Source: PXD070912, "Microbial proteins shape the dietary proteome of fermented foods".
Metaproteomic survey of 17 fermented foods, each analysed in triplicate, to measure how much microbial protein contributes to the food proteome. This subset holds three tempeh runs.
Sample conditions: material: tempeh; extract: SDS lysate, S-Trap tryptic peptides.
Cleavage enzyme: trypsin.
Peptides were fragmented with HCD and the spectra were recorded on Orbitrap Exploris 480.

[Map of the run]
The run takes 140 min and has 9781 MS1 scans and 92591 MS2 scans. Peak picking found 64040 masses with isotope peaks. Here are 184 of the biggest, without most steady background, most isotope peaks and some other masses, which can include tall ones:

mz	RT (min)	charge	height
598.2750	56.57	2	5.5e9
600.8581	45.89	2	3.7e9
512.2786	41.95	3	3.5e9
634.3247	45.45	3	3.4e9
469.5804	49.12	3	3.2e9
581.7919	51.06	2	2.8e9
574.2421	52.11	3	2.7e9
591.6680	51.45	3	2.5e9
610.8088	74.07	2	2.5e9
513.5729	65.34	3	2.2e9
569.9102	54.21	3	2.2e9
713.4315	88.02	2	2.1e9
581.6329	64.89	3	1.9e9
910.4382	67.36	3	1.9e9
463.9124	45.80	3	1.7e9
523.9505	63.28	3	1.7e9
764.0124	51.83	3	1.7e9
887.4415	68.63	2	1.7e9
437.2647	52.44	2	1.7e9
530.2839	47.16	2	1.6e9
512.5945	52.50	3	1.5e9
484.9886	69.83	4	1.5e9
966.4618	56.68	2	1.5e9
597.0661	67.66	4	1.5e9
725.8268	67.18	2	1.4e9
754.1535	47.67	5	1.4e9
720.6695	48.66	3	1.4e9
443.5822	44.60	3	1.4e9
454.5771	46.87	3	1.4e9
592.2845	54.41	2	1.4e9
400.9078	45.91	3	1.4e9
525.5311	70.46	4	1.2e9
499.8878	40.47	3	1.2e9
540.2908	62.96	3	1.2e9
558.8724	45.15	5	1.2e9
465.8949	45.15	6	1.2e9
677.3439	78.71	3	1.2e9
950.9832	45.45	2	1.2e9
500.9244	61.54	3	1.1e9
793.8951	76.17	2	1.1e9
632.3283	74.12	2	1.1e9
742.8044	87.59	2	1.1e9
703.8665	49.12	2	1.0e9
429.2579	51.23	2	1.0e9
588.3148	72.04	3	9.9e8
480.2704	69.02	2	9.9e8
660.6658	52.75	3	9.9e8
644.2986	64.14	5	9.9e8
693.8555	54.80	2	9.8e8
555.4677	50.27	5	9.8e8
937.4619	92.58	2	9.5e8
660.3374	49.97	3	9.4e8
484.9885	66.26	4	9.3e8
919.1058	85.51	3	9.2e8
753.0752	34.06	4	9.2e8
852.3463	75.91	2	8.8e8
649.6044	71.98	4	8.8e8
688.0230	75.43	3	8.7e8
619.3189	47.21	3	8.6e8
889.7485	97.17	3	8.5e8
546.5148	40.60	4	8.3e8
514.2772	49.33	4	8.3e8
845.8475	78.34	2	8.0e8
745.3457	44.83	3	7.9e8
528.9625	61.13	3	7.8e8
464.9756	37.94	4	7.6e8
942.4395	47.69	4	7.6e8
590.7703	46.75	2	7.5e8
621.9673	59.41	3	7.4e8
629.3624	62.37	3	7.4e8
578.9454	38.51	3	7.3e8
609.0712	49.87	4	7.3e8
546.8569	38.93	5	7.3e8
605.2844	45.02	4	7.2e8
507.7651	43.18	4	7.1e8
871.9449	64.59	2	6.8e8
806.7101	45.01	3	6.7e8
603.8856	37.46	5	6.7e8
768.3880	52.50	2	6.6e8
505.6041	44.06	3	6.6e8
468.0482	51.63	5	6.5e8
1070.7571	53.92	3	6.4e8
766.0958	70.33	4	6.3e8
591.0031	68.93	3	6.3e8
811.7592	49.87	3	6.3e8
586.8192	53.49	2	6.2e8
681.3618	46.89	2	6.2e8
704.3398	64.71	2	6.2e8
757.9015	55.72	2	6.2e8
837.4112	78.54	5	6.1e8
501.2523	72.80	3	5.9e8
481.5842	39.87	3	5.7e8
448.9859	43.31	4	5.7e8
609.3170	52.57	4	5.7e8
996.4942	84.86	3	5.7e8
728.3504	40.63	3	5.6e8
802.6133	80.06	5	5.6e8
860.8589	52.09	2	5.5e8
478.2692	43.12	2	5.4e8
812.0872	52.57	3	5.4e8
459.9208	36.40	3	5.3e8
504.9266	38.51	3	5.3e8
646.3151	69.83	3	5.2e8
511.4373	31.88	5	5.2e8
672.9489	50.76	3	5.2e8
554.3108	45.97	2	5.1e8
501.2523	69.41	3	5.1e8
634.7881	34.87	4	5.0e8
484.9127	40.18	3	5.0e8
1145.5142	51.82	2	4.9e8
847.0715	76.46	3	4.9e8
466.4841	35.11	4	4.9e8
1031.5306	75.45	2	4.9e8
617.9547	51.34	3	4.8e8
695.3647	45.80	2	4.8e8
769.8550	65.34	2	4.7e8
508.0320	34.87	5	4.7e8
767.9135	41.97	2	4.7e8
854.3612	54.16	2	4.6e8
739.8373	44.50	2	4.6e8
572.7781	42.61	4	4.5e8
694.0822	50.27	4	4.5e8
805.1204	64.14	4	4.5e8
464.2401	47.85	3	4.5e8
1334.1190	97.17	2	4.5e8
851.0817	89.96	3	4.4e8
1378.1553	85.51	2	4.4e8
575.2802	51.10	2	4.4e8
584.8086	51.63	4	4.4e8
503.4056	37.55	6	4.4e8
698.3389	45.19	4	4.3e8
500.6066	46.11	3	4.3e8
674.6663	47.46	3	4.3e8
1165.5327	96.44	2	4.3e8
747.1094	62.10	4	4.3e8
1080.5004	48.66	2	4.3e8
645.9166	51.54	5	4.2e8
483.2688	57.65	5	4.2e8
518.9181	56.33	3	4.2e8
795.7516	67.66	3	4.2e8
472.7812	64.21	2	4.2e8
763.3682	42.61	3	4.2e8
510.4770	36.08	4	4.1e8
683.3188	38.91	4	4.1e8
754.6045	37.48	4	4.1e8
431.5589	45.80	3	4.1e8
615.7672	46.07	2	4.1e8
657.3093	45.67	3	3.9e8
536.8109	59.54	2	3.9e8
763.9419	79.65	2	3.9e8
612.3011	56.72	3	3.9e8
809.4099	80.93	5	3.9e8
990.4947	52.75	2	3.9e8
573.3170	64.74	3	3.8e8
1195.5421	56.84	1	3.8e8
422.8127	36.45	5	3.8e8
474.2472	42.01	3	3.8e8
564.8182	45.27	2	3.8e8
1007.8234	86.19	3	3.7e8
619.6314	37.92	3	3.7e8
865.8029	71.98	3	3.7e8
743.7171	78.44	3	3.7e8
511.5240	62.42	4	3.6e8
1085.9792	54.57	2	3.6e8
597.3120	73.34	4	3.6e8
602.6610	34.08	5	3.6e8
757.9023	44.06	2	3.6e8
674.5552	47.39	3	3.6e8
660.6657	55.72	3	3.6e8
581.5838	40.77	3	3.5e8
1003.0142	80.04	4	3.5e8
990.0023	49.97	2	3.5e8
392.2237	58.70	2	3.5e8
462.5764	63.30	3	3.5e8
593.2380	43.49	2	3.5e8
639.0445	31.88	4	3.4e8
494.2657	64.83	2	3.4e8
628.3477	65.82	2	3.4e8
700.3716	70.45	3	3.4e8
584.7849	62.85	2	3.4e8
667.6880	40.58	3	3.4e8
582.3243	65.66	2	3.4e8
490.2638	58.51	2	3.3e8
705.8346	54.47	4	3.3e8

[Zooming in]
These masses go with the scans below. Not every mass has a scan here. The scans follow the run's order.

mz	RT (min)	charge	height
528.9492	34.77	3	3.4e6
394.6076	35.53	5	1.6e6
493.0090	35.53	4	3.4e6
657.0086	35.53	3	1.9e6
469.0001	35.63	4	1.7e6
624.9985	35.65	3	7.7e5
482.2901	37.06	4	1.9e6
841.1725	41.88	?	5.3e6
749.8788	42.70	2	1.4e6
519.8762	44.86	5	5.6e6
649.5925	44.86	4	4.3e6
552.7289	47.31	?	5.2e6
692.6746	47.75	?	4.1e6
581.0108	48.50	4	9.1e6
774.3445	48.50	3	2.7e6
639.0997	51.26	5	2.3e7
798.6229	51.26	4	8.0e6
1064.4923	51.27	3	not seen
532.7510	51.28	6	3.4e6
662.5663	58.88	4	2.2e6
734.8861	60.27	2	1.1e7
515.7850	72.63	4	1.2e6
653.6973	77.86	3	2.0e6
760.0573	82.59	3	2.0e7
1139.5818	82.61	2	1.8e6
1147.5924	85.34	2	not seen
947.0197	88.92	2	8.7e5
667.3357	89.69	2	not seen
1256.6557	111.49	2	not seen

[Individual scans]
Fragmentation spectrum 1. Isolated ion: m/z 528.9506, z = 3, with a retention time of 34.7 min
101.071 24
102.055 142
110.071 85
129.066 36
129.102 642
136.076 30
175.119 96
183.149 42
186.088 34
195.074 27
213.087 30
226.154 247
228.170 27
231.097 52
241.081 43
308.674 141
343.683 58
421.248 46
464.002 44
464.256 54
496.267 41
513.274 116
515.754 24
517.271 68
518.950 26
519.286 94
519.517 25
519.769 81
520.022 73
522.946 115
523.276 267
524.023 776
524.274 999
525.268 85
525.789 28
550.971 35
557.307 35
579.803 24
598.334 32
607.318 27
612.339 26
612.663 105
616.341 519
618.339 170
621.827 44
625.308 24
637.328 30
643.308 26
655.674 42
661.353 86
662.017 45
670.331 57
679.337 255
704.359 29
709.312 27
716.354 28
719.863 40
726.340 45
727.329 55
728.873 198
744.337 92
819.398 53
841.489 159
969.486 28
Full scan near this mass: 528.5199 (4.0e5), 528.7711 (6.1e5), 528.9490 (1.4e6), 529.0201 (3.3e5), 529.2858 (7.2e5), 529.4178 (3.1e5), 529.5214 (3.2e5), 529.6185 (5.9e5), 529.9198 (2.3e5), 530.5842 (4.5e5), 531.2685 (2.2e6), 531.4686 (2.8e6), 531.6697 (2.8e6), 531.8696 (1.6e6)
Assignments: 616.341 is y6; 523.276 is precursor-NH3^3; 679.337 is y13^2; 728.873 is y14^2; 841.489 is y8; 102.055 is imm E; 308.674 is y6^2; 522.946 is precursor-H2O^3; 175.119 is y1; 519.286 is y5; 525.268 is b10-NH3^2; 670.331 is y13-H2O^2; 727.329 is b7-NH3; 421.248 is y8^2; 726.340 is b7-H2O; 621.827 is y12^2; 719.863 is y14-H2O^2; 557.307 is y11^2; 598.334 is y6-H2O; 228.170 is b2; 643.308 is b6
Matches:
  KVDENGTPKPSSLGR - firm, 99%

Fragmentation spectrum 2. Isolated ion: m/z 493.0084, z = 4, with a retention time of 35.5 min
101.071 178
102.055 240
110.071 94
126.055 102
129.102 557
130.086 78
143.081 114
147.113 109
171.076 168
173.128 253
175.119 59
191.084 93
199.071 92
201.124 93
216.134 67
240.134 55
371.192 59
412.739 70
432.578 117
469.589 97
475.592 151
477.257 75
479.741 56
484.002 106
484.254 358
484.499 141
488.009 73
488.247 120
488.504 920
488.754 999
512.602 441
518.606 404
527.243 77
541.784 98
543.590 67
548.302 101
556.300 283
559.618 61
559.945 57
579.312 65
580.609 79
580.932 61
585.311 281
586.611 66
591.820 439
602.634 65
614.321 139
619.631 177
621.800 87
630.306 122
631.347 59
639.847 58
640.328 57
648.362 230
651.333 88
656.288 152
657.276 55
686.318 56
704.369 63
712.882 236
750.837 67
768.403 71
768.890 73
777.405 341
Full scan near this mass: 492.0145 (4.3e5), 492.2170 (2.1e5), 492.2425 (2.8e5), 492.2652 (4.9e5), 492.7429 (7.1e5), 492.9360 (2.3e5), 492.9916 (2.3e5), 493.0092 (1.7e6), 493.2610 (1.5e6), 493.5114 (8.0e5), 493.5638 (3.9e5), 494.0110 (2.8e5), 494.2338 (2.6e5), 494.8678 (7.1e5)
Assignments: 488.754 is precursor-NH3^4; 488.504 is precursor-H2O^4; 129.102 is y1-H2O; 591.820 is y10^2; 518.606 is y13^3; 484.254 is y8^2; 777.405 is y13^2; 556.300 is y14^3; 585.311 is y15^3; 173.128 is internal SL-CO; 102.055 is imm E; 712.882 is y12^2; 648.362 is y11^2; 101.071 is a1; 656.288 is b6-H2O; 475.592 is y12^3; 614.321 is y16^3; 432.578 is y11^3; 147.113 is y1; 548.302 is y9^2; 110.071 is imm H; 201.124 is internal SL; 199.071 is b2-NH3; 130.086 is y1-NH3; 527.243 is b5-H2O; 768.890 is y13-NH3^2; 768.403 is y13-H2O^2; 216.134 is internal SK; 704.369 is y12-NH3^2; 639.847 is y11-NH3^2; 657.276 is b6-NH3
Matches:
  QSSLEEISKHRAEAQQK - firm, 99%

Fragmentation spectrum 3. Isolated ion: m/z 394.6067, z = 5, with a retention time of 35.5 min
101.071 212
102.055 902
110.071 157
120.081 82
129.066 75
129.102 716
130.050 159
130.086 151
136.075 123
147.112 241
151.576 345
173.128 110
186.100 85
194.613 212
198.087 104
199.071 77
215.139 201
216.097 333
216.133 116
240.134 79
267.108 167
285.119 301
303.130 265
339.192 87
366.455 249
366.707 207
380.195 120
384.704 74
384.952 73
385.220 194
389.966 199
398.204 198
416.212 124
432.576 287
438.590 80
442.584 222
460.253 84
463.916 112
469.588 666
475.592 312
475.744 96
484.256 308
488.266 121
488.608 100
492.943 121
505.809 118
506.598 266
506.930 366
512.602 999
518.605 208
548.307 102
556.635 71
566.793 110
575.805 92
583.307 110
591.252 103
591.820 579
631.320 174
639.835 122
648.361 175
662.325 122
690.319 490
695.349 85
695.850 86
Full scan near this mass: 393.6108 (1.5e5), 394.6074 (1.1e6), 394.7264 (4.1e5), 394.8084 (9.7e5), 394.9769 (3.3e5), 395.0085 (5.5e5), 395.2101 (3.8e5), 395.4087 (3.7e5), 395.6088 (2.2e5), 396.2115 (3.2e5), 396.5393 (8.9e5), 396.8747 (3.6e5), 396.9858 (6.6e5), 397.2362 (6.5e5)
Same neutral mass as scan 2, in a different charge state and at about the same time. Recurring here: that scan's y1, y8^2, y9^2, y10^2, y11^2, y11^3, y12^3 and y13^3.
Assignments: 102.055 is imm E; 129.102 is y1-H2O; 591.820 is y10^2; 216.097 is b2; 475.592 is y12^3; 484.256 is y8^2; 285.119 is b3-H2O; 432.576 is y11^3; 303.130 is b3; 147.112 is y1; 101.071 is a1; 518.605 is y13^3; 398.204 is b4-H2O; 385.220 is y3-H2O; 648.361 is y11^2; 110.071 is imm H; 130.086 is y1-NH3; 416.212 is b4; 583.307 is y10-NH3^2; 198.087 is b2-H2O; 548.307 is y9^2; 475.744 is y8-NH3^2; 199.071 is b2-NH3
Matches:
  QSSLEEISKHRAEAQQK - firm, 99%

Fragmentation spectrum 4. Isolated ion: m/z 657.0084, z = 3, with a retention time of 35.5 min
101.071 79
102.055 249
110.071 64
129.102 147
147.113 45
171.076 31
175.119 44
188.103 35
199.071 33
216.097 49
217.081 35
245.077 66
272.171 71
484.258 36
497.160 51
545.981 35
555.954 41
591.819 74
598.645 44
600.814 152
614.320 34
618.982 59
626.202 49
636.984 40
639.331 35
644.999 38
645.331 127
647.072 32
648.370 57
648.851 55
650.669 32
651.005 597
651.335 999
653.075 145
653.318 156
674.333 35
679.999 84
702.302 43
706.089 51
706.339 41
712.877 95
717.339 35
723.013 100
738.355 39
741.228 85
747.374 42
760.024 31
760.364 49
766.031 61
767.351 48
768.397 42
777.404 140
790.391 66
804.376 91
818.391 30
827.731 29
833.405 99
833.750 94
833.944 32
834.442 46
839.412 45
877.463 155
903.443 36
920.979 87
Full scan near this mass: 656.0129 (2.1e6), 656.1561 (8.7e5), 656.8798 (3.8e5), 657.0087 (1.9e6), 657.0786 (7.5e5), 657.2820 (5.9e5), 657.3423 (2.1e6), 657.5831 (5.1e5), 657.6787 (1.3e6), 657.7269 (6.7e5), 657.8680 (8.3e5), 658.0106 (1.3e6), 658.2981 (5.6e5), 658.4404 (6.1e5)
Same neutral mass as scan 2, in a different charge state and at about the same time. The peaks in common include that scan's y1, y8^2, y10^2, y11^2, y12^2, y13^2 and y16^3.
Assignments: 651.335 is precursor-NH3^3; 651.005 is precursor-H2O^3; 102.055 is imm E; 877.463 is y15^2; 129.102 is y1-H2O; 777.404 is y13^2; 712.877 is y12^2; 920.979 is y16^2; 101.071 is a1; 591.819 is y10^2; 110.071 is imm H; 648.370 is y11^2; 216.097 is b2; 834.442 is y14^2+i; 839.412 is b15-NH3^2; 147.113 is y1; 768.397 is y13-H2O^2; 484.258 is y8^2; 903.443 is b16-NH3^2; 188.103 is a2; 639.331 is b11-H2O^2; 614.320 is y16^3; 199.071 is b2-NH3; 833.944 is y14^2
Matches:
  QSSLEEISKHRAEAQQK - firm, 99%

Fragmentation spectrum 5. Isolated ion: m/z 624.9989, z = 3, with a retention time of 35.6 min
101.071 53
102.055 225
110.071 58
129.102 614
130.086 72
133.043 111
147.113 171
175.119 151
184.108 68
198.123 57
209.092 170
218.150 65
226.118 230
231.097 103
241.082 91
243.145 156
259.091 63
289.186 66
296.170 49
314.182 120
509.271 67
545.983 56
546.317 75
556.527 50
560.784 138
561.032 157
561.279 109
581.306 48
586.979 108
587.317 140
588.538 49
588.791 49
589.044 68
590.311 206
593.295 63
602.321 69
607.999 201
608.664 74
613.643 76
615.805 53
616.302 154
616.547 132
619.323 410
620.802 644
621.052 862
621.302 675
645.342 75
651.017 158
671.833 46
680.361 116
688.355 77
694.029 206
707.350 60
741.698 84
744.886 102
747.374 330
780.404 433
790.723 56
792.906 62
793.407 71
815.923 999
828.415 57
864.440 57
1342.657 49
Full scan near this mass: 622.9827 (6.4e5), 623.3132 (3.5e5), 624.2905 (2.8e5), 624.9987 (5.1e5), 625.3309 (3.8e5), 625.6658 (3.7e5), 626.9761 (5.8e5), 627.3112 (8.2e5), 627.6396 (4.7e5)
Assignments: 815.923 is y16^2; 129.102 is y1-H2O; 780.404 is y15^2; 619.323 is precursor-NH3^3; 226.118 is b2-NH3; 102.055 is imm E; 590.311 is y6; 147.113 is y1; 243.145 is b2; 587.317 is y17^3+i; 314.182 is b3; 680.361 is y13^2; 586.979 is y17^3; 744.886 is y14^2; 130.086 is y1-NH3; 793.407 is b15^2+i; 184.108 is b4-H2O^2; 509.271 is y10^2; 289.186 is y3; 218.150 is y2; 792.906 is b15^2; 828.415 is b16^2; 296.170 is b3-H2O
Matches:
  NKAAEVKDRAAETAEAAK - firm, 99%

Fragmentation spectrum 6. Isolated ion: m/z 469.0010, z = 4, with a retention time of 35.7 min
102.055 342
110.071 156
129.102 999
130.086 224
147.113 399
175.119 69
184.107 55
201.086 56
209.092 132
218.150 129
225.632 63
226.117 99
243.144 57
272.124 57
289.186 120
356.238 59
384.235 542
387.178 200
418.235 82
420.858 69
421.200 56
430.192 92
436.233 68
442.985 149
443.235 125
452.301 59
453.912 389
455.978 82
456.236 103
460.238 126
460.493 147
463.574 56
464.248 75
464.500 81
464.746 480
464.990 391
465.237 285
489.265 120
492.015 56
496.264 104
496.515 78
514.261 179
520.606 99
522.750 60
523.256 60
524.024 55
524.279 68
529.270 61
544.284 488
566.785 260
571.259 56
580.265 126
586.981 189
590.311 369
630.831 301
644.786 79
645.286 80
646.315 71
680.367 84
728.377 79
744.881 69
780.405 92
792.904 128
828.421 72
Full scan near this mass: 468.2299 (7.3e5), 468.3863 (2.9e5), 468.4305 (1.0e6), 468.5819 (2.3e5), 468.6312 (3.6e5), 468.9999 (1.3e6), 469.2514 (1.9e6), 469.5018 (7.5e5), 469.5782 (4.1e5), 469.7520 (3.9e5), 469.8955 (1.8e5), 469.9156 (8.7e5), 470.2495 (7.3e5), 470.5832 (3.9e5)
The same neutral mass as scan 5, in a different charge state and at about the same time. The peaks in common include that scan's y1, y2, y3, y6, y13^2, y14^2, y15^2 and y17^3.
Assignments: 129.102 is y1-H2O; 544.284 is y16^3; 464.746 is precursor-NH3^4; 147.113 is y1; 453.912 is y13^3; 590.311 is y6; 102.055 is imm E; 630.831 is y12^2; 566.785 is y11^2; 130.086 is y1-NH3; 586.981 is y17^3; 514.261 is b5; 218.150 is y2; 792.904 is b15^2; 489.265 is y5; 289.186 is y3; 520.606 is y15^3; 226.117 is b2-NH3; 780.405 is y15^2; 680.367 is y13^2; 418.235 is y4; 464.500 is precursor-H2O^4; 728.377 is b14^2; 828.421 is b16^2; 744.881 is y14^2; 243.144 is b2; 272.124 is internal AAE; 201.086 is internal AE; 184.107 is b4-H2O^2
Matches:
  NKAAEVKDRAAETAEAAK - firm, 99%

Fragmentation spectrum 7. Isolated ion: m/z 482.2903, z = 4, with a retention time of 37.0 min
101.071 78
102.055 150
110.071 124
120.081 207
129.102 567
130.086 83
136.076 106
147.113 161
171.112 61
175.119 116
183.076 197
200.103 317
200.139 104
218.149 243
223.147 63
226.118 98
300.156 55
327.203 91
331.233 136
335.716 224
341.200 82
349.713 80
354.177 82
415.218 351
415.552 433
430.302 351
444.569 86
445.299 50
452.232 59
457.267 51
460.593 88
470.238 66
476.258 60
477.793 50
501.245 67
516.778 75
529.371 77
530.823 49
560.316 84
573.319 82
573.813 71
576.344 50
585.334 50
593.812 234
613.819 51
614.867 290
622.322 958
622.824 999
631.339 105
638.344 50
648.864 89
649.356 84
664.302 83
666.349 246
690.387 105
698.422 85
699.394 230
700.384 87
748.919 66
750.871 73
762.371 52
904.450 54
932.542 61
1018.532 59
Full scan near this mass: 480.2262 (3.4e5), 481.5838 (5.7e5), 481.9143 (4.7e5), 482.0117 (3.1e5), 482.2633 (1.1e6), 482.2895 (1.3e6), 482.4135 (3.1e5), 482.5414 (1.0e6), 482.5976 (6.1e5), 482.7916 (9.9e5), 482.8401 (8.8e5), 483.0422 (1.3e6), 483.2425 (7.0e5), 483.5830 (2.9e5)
Assignments: nothing assigned
Matches: unidentified

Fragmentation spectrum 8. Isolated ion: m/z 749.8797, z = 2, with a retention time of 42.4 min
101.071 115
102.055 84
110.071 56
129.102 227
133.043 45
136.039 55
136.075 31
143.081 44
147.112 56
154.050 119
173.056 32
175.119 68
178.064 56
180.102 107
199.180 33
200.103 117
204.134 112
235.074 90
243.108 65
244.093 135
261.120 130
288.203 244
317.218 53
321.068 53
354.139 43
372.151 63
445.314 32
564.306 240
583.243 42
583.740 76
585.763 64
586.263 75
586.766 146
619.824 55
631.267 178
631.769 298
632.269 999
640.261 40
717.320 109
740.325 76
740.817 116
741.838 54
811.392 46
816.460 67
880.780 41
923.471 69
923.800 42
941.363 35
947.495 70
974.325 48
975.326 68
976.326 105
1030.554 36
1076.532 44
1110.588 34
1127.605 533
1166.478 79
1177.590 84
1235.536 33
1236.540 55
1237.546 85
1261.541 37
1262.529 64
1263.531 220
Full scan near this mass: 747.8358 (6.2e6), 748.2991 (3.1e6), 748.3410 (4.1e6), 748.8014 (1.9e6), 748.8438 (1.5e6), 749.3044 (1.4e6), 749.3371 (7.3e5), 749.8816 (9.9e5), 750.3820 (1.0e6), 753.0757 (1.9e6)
Assignments: 1127.605 is y10; 564.306 is y10^2; 129.102 is y1-H2O; 244.093 is b3; 101.071 is imm Q; 204.134 is y2; 372.151 is b4; 147.112 is y1; 619.824 is y11-NH3^2; 317.218 is y3; 354.139 is b4-H2O; 583.243 is b6; 1030.554 is y9; 941.363 is b9; 1110.588 is y10-NH3; 445.314 is y4; 173.056 is b2
Matches:
  GDAQPNQDDLKIGK - firm, 99%

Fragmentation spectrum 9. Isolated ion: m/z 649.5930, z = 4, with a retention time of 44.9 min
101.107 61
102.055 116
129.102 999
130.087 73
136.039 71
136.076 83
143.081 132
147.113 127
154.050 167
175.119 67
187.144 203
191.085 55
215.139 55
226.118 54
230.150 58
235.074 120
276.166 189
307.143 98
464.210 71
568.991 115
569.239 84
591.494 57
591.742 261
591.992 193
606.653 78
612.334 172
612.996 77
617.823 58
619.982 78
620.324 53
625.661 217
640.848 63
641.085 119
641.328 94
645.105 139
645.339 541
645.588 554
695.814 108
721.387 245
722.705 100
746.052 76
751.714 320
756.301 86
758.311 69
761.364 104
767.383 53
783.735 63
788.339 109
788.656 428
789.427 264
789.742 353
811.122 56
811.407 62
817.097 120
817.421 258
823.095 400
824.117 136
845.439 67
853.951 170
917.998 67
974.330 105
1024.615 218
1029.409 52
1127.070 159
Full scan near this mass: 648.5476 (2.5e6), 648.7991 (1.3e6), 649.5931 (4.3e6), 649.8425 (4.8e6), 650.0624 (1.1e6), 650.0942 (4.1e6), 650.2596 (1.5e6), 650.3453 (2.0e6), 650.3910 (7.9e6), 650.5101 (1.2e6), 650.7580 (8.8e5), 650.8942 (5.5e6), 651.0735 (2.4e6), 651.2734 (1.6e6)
Assignments: 129.102 is y1-H2O; 645.588 is precursor-NH3^4+i; 645.339 is precursor-NH3^4; 823.095 is y21^3; 751.714 is y19^3; 721.387 is y6; 625.661 is b16^3; 612.334 is y15^3; 853.951 is y14^2; 1127.070 is y19^2; 147.113 is y1; 102.055 is imm E; 761.364 is b7; 722.705 is y18^3; 136.076 is imm Y; 130.087 is y1-NH3; 917.998 is y15^2; 845.439 is y14-NH3^2; 101.107 is a1; 230.150 is b2
Matches:
  KTISSEDKPFNLRSRDPIYSNK - good, 90%

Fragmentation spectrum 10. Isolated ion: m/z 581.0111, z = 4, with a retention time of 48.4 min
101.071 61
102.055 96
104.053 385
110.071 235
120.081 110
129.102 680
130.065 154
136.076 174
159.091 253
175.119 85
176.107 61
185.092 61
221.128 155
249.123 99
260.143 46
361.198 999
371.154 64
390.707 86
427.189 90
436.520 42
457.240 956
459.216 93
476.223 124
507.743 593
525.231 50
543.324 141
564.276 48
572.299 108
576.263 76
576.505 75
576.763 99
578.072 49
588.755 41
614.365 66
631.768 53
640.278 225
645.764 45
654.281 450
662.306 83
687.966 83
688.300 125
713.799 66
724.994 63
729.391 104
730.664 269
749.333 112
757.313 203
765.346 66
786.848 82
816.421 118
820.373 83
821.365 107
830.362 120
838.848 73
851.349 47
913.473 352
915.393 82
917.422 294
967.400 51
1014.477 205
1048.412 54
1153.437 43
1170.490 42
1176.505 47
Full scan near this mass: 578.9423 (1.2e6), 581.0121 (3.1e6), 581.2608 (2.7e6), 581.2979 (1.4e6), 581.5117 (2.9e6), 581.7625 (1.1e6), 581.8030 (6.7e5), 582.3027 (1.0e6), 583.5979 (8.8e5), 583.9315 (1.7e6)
Assignments: 361.198 is y2; 507.743 is y8^2; 654.281 is b10^2; 104.053 is imm M; 917.422 is y7; 730.664 is y17^3; 159.091 is imm W; 110.071 is imm H; 1014.477 is y8; 757.313 is y12^2; 136.076 is imm Y; 688.300 is y16^3+i; 476.223 is y3; 830.362 is b14^2; 749.333 is y5; 821.365 is b14-H2O^2; 102.055 is imm E; 459.216 is y7^2; 175.119 is y1; 662.306 is y4; 687.966 is y16^3; 820.373 is y6; 786.848 is b13^2; 576.505 is precursor-H2O^4; 838.848 is y13^2; 713.799 is y11^2; 101.071 is imm Q; 967.400 is y15^2; 260.143 is b2; 645.764 is b10-NH3^2; 436.520 is b10^3; 1170.490 is b9
Matches:
  MKKEQYSC(cam)DHPPASWDWR - firm, 99%

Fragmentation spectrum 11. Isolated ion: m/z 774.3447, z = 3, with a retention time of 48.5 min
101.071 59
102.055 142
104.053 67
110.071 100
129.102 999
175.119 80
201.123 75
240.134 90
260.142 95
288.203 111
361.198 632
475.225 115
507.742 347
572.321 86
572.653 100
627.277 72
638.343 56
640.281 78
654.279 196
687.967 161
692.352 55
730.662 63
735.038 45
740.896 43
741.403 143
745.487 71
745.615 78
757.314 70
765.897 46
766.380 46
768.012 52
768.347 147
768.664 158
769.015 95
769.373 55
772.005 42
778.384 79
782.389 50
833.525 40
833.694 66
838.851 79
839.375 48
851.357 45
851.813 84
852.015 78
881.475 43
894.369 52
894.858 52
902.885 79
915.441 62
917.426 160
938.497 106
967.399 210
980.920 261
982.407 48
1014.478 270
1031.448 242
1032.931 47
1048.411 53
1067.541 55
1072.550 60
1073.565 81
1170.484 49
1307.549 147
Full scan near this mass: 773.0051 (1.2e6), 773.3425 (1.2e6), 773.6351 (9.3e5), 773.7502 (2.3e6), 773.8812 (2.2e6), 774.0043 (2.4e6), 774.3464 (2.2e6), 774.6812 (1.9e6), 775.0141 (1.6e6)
The same neutral mass as scan 10, in a different charge state and at about the same time. The peaks in common include scan 10's y7, y8, y8^2, y12^2, y13^2, y15^2, y16^3 and y17^3.
Assignments: 361.198 is y2; 507.742 is y8^2; 1014.478 is y8; 980.920 is b16^2; 1031.448 is y16^2; 967.399 is y15^2; 654.279 is b10^2; 687.967 is y16^3; 917.426 is y7; 768.664 is precursor-NH3^3; 1307.549 is b10; 768.347 is precursor-H2O^3; 102.055 is imm E; 110.071 is imm H; 260.142 is b2; 175.119 is y1; 902.885 is y14^2; 838.851 is y13^2; 757.314 is y12^2; 104.053 is imm M; 730.662 is y17^3; 101.071 is imm Q; 894.369 is y14-NH3^2; 1170.484 is b9
Matches:
  MKKEQYSC(cam)DHPPASWDWR - firm, 99%

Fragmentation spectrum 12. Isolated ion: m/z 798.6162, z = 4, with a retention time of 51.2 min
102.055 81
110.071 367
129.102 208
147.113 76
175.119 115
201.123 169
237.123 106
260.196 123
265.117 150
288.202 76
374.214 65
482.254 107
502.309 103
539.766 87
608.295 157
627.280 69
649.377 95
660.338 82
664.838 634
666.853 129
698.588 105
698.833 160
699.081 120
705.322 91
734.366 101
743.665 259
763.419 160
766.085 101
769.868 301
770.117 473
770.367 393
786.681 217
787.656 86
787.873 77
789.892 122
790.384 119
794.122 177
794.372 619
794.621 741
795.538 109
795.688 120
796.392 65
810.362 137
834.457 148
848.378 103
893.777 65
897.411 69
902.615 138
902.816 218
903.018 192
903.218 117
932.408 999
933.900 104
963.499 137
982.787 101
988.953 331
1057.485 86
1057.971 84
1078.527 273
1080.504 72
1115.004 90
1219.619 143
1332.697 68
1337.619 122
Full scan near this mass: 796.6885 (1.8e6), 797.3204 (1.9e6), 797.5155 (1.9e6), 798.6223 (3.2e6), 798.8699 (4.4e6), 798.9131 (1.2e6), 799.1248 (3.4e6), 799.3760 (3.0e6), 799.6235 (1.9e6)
Assignments: 932.408 is b16^2; 794.621 is precursor-NH3^4+i; 664.838 is y11^2; 794.372 is precursor-NH3^4; 770.117 is y26^4+i; 770.367 is y26^4+2i; 110.071 is imm H; 988.953 is b17^2; 769.868 is y26^4; 1078.527 is y9; 743.665 is b19^3; 786.681 is b20^3; 794.122 is precursor-H2O^4; 201.123 is a2; 763.419 is y6; 608.295 is y10^2; 834.457 is y7; 810.362 is b21^3; 963.499 is y8; 175.119 is y1; 482.254 is y8^2; 848.378 is b22^3; 502.309 is y4; 982.787 is b25^3; 649.377 is y5; 705.322 is b18^3; 539.766 is y9^2; 1057.485 is b18^2; 102.055 is imm E; 374.214 is y3
Matches:
  DIGDINRTNERDEGYDLHDEANFKQAR - good, 90%

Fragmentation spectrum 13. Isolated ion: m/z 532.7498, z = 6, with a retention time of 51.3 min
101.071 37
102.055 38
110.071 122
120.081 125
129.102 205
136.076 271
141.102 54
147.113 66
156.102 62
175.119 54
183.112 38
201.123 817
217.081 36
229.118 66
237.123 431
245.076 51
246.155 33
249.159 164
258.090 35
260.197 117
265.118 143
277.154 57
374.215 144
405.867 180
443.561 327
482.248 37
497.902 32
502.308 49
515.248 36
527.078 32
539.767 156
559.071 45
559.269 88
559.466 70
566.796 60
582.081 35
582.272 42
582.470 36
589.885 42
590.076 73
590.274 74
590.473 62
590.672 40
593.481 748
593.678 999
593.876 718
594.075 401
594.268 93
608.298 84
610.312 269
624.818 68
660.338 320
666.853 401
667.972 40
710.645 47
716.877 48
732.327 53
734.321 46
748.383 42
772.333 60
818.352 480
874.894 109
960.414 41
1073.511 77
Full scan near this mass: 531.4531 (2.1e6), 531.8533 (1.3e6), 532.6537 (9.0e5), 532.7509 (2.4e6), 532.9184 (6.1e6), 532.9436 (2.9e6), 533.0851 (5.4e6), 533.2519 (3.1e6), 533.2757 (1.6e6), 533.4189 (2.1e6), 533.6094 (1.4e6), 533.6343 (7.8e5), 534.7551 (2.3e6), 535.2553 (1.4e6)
Same neutral mass as scan 12, in a different charge state and at about the same time. Recurring here: that scan's y1, y3, y4, y9^2 and y10^2.
Assignments: 201.123 is a2; 443.561 is y11^3; 136.076 is imm Y; 405.867 is y10^3; 539.767 is y9^2; 374.215 is y3; 120.081 is imm F; 110.071 is imm H; 874.894 is b15^2; 608.298 is y10^2; 229.118 is b2; 175.119 is y1; 502.308 is y4; 102.055 is imm E; 101.071 is imm Q; 246.155 is y2
Matches:
  DIGDINRTNERDEGYDLHDEANFKQAR - good, 90%

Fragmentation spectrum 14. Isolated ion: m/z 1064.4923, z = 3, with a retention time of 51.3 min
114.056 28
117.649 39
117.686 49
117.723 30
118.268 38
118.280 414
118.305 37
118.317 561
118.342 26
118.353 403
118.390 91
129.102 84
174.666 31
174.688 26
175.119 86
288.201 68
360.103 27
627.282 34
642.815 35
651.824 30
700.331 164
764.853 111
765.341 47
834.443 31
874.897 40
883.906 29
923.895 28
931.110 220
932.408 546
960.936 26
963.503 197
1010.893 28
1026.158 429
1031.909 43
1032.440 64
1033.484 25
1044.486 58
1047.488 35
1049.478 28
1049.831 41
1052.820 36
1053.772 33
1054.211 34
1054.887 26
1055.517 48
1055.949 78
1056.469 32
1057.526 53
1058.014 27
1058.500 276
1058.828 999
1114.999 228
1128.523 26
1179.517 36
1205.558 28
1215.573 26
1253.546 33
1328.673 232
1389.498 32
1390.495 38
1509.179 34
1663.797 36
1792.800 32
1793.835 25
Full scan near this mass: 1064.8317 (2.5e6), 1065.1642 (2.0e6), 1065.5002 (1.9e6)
The same neutral mass as scan 12, at another charge and at about the same time. Recurring here: scan 12's b16^2, y1, y7 and y8.
Assignments: 1058.828 is precursor-NH3^3; 932.408 is b16^2; 1026.158 is y26^3; 1058.500 is precursor-H2O^3; 1328.673 is y11; 1114.999 is b19^2; 963.503 is y8; 700.331 is b12^2; 764.853 is b13^2; 175.119 is y1; 874.897 is b15^2; 1179.517 is b20^2; 1663.797 is y14; 642.815 is b11^2; 1509.179 is b26^2; 1792.800 is y15; 834.443 is y7; 923.895 is b16-NH3^2; 1128.523 is b10; 1215.573 is y10
Matches:
  DIGDINRTNERDEGYDLHDEANFKQAR - good, 90%

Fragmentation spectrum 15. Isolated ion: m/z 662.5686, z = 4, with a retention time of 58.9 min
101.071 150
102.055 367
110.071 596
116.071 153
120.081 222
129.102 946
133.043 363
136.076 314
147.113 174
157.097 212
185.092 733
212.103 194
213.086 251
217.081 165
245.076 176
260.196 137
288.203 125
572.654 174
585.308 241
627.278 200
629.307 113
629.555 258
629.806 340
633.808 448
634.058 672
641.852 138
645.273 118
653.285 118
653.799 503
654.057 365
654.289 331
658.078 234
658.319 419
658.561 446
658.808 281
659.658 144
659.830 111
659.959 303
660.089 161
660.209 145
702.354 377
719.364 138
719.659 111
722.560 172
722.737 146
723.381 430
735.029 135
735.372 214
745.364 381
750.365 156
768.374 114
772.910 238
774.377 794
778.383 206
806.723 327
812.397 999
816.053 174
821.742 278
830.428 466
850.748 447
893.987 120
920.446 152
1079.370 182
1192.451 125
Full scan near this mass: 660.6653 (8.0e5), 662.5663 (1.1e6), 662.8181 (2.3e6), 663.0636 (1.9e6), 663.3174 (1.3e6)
Assignments: 129.102 is y1-H2O; 185.092 is a2; 110.071 is imm H; 830.428 is y14^2; 723.381 is y12^2; 102.055 is imm E; 136.076 is imm Y; 213.086 is b2; 585.308 is y10^2; 772.910 is y13^2; 120.081 is imm F; 147.113 is y1; 641.852 is y11^2; 260.196 is y2
Matches:
  DPNSESRSNDVYLPRDEAFGHLK isolated at M+1 - fair, 80%
  DPNSESRSN(deam)DVYLPRDEAFGHLK - speculative, 5%
  anything else - speculative, 15%
A deamidated peptide is hard to tell from a heavier isotope of the unmodified one.

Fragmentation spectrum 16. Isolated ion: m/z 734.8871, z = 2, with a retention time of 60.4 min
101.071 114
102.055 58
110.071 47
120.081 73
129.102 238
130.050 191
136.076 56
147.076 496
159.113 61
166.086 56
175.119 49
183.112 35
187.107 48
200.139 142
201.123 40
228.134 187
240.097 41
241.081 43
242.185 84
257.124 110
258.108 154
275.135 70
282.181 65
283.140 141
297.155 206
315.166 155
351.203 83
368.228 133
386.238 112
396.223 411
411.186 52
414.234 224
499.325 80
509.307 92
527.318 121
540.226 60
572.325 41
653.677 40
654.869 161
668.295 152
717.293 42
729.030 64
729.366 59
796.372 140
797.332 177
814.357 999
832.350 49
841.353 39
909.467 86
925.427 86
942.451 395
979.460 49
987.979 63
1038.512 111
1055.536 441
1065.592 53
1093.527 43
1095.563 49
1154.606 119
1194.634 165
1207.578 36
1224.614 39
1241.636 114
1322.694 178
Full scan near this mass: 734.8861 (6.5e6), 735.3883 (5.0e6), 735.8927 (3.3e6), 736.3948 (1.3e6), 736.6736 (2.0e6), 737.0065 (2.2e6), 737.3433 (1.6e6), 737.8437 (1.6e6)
Assignments: 814.357 is y7; 147.076 is y1; 1055.536 is y9; 396.223 is b5-H2O; 942.451 is y8; 414.234 is b5; 297.155 is b4-H2O; 130.050 is y1-NH3; 228.134 is b3; 1322.694 is b13; 797.332 is y7-NH3; 1194.634 is b12; 315.166 is b4; 258.108 is y2-NH3; 200.139 is a3; 527.318 is b6; 1154.606 is y10; 1241.636 is y11; 101.071 is imm Q; 386.238 is a5; 1038.512 is y9-NH3; 257.124 is y2-H2O; 509.307 is b6-H2O; 925.427 is y8-NH3; 242.185 is internal IK; 499.325 is a6; 275.135 is y2; 159.113 is internal SV-CO; 540.226 is internal PPTDE; 102.055 is imm E; 1065.592 is b11; 411.186 is internal PPTD; 187.107 is internal SV; 201.123 is internal LS; 1224.614 is y11-NH3; 183.112 is internal LS-H2O
Matches:
  GGLSVIKPPTDEQQ - firm, 99%

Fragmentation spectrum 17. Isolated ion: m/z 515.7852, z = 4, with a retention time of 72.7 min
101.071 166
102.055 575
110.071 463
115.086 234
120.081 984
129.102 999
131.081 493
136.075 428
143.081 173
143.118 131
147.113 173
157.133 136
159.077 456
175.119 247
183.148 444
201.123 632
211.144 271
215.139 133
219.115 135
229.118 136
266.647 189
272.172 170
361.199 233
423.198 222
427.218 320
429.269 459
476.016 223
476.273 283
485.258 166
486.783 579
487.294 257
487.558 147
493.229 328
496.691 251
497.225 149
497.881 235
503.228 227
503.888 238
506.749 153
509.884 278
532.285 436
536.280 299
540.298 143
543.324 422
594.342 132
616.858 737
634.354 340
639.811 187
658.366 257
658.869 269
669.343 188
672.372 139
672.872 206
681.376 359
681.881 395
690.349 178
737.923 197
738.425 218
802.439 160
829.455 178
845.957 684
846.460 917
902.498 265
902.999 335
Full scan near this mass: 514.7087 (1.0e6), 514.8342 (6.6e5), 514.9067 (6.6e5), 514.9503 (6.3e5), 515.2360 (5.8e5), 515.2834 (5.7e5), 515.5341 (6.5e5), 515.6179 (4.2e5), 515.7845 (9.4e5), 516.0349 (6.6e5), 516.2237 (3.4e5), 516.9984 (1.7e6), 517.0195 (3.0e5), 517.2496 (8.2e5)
Assignments: 120.081 is imm F; 846.460 is y14^2+i; 616.858 is y10^2; 845.957 is y14^2; 486.783 is y8^2; 102.055 is imm E; 131.081 is a2; 429.269 is y7^2; 159.077 is b2; 543.324 is y9^2; 681.881 is y11^2+i; 681.376 is y11^2; 634.354 is y16^3; 902.999 is y15^2+i; 427.218 is internal PLSE; 902.498 is y15^2; 175.119 is y1; 476.016 is y16^4; 738.425 is y12^2+i; 672.872 is y11-NH3^2; 737.923 is y12^2; 669.343 is internal PLSEIE; 802.439 is y13^2; 540.298 is internal PLSEI; 672.372 is y11-H2O^2
Matches:
  ASPLSEIEFLDSRKPITR isolated at M+1 - firm, 99%

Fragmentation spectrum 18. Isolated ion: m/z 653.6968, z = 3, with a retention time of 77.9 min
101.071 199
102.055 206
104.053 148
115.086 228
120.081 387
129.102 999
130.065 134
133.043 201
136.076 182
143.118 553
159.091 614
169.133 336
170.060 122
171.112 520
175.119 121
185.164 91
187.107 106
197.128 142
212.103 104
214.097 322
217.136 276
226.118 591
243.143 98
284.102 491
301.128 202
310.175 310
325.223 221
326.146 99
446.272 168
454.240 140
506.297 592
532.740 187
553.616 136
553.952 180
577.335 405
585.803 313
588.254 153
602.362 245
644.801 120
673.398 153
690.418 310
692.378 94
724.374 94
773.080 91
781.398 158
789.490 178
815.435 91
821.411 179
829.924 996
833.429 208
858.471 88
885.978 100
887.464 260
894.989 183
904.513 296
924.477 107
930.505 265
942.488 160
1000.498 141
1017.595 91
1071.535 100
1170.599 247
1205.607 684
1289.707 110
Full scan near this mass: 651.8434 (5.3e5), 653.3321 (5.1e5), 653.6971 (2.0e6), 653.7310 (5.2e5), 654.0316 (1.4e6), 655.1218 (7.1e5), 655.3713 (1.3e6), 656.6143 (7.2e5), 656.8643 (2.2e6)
Assignments: 506.297 is y4; 143.118 is a2; 171.112 is b2; 577.335 is y5; 585.803 is b11^2; 310.175 is y2; 690.418 is y6; 904.513 is y8; 930.505 is y17^2; 1170.599 is b11; 325.223 is internal PVK; 102.055 is imm E; 101.071 is imm Q; 894.989 is y16^2; 136.076 is imm Y; 789.490 is y7; 942.488 is b9; 1289.707 is y12; 924.477 is b9-H2O; 885.978 is y16-H2O^2; 1017.595 is y9
Matches:
  VAEEKLGSQLDVLAPVKY - firm, 99%

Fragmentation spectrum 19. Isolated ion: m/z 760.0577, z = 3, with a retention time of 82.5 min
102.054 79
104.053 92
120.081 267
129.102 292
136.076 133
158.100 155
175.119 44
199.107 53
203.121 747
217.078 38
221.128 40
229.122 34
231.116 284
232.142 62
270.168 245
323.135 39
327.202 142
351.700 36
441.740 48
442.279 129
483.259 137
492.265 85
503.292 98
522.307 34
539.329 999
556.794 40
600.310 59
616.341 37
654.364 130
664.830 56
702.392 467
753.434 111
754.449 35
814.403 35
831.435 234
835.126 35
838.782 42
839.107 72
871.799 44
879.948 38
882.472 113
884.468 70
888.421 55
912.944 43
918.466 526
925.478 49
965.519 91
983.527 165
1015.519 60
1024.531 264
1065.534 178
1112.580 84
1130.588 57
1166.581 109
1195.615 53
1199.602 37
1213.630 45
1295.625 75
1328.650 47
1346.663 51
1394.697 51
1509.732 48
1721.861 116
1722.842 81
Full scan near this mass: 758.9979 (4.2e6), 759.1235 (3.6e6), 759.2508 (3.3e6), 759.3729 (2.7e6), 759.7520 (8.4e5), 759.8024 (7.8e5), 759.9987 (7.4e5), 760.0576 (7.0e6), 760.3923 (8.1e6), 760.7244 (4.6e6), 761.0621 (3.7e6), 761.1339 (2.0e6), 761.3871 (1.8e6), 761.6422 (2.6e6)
Assignments: 539.329 is y5; 203.121 is a2; 918.466 is y8; 702.392 is y6; 231.116 is b2; 120.081 is imm F; 1024.531 is y18^2; 270.168 is y5^2; 831.435 is y7; 1065.534 is y9; 327.202 is internal PTK; 136.076 is imm Y; 654.364 is b6; 442.279 is y4; 1721.861 is y15; 1166.581 is y10; 104.053 is imm M; 1112.580 is b10; 102.054 is imm E; 1295.625 is y11; 884.468 is b8; 232.142 is y2; 199.107 is internal PT; 1195.615 is b11-H2O; 1394.697 is y12; 925.478 is y16^2; 1213.630 is b11; 175.119 is y1; 556.794 is b10^2; 351.700 is y6^2; 814.403 is y7-NH3; 522.307 is y5-NH3
Matches:
  MVPTKPMVVETFSEYPPLGR - firm, 99%

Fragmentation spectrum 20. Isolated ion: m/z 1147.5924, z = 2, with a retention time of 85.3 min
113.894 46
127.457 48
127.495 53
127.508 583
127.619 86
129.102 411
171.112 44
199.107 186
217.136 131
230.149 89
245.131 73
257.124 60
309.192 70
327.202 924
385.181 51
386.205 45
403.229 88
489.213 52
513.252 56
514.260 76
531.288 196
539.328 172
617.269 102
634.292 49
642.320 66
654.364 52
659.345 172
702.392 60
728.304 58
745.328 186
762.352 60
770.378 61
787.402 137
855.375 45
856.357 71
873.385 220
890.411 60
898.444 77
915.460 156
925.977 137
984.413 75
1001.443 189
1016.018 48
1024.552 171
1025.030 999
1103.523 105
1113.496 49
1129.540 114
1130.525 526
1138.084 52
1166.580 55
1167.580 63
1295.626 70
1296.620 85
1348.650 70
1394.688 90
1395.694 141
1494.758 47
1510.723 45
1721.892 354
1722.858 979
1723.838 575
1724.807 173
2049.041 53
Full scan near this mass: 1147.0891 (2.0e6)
Compared with scan 19, the neutral mass is about 16.02 Da heavier. The peaks in common include that scan's b6, y5, y6, y10, y11 and y12.
Assignments: 539.328 is y5; 1395.694 is y12+i; 1394.688 is y12; 1296.620 is y11+i; 1295.626 is y11; 1167.580 is y10+i; 702.392 is y6; 1166.580 is y10; 654.364 is b6
Matches:
  MVPTKPM(ox)VVETFSEYPPLGR - fair, 65%
  M(ox)VPTKPMVVETFSEYPPLGR - speculative, 25%
The doubt is over which residue is modified.

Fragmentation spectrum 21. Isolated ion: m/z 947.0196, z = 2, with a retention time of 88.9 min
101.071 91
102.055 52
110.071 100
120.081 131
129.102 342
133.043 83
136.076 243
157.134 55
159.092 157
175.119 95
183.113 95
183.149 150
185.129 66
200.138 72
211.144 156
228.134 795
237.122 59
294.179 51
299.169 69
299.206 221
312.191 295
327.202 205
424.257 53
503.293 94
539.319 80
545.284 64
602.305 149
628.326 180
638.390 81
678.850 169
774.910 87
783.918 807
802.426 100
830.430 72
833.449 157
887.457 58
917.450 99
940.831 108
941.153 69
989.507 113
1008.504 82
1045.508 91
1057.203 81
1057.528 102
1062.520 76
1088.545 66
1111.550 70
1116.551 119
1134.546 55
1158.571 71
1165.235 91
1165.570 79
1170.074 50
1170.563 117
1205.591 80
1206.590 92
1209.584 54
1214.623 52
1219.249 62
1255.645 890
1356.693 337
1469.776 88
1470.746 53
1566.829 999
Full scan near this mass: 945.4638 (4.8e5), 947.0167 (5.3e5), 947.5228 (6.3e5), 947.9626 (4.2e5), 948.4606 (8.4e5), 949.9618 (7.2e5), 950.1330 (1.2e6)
Assignments: 1566.829 is y14; 1255.645 is y11; 783.918 is y14^2; 228.134 is b3; 1356.693 is y12; 312.191 is internal PIT; 299.206 is a4; 327.202 is b4; 628.326 is y11^2; 678.850 is y12^2; 833.449 is y15^2; 211.144 is internal PI; 183.149 is internal PI-CO; 602.305 is y5; 802.426 is y7; 917.450 is y8; 175.119 is y1; 101.071 is a2; 1045.508 is y9; 1469.776 is y13; 774.910 is y14-H2O^2; 133.043 is imm C(cam); 638.390 is b7; 200.138 is a3; 545.284 is y4; 424.257 is b5; 294.179 is internal PIT-H2O
Matches:
  AGVVPITPLQDTVGPIC(cam)R - firm, 99%

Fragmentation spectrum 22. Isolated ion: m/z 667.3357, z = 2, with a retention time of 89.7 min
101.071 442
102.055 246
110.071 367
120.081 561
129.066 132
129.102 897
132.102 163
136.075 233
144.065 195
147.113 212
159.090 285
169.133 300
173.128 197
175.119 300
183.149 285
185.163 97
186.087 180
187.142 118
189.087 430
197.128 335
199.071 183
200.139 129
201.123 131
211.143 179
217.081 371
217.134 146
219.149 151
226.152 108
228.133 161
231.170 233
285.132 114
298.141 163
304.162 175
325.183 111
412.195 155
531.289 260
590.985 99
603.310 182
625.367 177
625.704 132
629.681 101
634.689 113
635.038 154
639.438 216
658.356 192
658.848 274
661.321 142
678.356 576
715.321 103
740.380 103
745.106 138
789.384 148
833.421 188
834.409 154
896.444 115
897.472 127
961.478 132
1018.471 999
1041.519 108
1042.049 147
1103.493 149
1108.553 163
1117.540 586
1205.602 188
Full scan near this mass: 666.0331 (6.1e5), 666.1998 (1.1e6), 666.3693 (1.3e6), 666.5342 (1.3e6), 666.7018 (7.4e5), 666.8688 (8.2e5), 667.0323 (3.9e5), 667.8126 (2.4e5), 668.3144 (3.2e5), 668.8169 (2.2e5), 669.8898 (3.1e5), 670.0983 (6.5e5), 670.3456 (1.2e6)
Assignments: 120.081 is imm F; 101.071 is imm Q; 102.055 is imm E; 231.170 is y2; 132.102 is y1; 219.149 is a2; 1103.493 is b10; 789.384 is b7; 661.321 is b6; 897.472 is y8-H2O
Matches:
  VFDGELQEGQVL - tentative, 60%
  anything else - tentative, 40%

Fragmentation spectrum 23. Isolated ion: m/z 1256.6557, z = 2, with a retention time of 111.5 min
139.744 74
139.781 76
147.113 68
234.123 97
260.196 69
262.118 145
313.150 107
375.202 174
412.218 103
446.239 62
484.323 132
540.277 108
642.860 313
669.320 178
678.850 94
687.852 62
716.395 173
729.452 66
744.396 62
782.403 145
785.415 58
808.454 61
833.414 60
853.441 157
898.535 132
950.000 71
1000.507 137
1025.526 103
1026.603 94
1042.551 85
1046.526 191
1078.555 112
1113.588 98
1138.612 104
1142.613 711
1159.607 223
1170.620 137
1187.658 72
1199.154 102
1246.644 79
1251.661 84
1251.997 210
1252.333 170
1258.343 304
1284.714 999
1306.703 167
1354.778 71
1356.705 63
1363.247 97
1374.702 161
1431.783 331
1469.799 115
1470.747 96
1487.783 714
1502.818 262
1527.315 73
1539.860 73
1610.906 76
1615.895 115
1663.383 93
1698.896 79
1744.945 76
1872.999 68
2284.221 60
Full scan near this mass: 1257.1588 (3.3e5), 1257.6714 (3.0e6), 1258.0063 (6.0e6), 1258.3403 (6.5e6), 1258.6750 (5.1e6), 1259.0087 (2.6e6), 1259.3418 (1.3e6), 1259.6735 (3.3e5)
Assignments: 484.323 is y4; 1026.603 is y9; 1610.906 is y15; 1539.860 is y14; 1354.778 is y12
Matches:
  AGDSSLEELANATQVQGPFLPIVR - good, 90%

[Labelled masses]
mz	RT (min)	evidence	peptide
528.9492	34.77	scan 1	KVDENGTPKPSSLGR
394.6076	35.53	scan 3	QSSLEEISKHRAEAQQK
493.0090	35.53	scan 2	QSSLEEISKHRAEAQQK
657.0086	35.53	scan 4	QSSLEEISKHRAEAQQK
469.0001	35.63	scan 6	NKAAEVKDRAAETAEAAK
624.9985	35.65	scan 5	NKAAEVKDRAAETAEAAK
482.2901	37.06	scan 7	no label
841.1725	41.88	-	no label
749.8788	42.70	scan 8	GDAQPNQDDLKIGK
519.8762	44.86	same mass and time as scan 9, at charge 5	KTISSEDKPFNLRSRDPIYSNK
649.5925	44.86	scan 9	KTISSEDKPFNLRSRDPIYSNK
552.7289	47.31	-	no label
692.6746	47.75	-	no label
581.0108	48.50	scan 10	MKKEQYSC(cam)DHPPASWDWR
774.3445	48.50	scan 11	MKKEQYSC(cam)DHPPASWDWR
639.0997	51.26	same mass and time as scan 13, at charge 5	DIGDINRTNERDEGYDLHDEANFKQAR
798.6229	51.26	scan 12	DIGDINRTNERDEGYDLHDEANFKQAR
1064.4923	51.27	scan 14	DIGDINRTNERDEGYDLHDEANFKQAR
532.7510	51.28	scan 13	DIGDINRTNERDEGYDLHDEANFKQAR
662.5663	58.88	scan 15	DPNSESRSNDVYLPRDEAFGHLK isolated at M+1 (uncertain)
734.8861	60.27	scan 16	GGLSVIKPPTDEQQ
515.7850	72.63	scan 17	ASPLSEIEFLDSRKPITR isolated at M+1
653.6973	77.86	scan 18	VAEEKLGSQLDVLAPVKY
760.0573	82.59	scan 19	MVPTKPMVVETFSEYPPLGR
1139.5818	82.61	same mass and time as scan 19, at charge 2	MVPTKPMVVETFSEYPPLGR
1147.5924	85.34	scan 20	MVPTKPM(ox)VVETFSEYPPLGR (site uncertain)
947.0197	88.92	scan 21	AGVVPITPLQDTVGPIC(cam)R
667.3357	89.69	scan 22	VFDGELQEGQVL (uncertain)
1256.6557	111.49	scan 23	AGDSSLEELANATQVQGPFLPIVR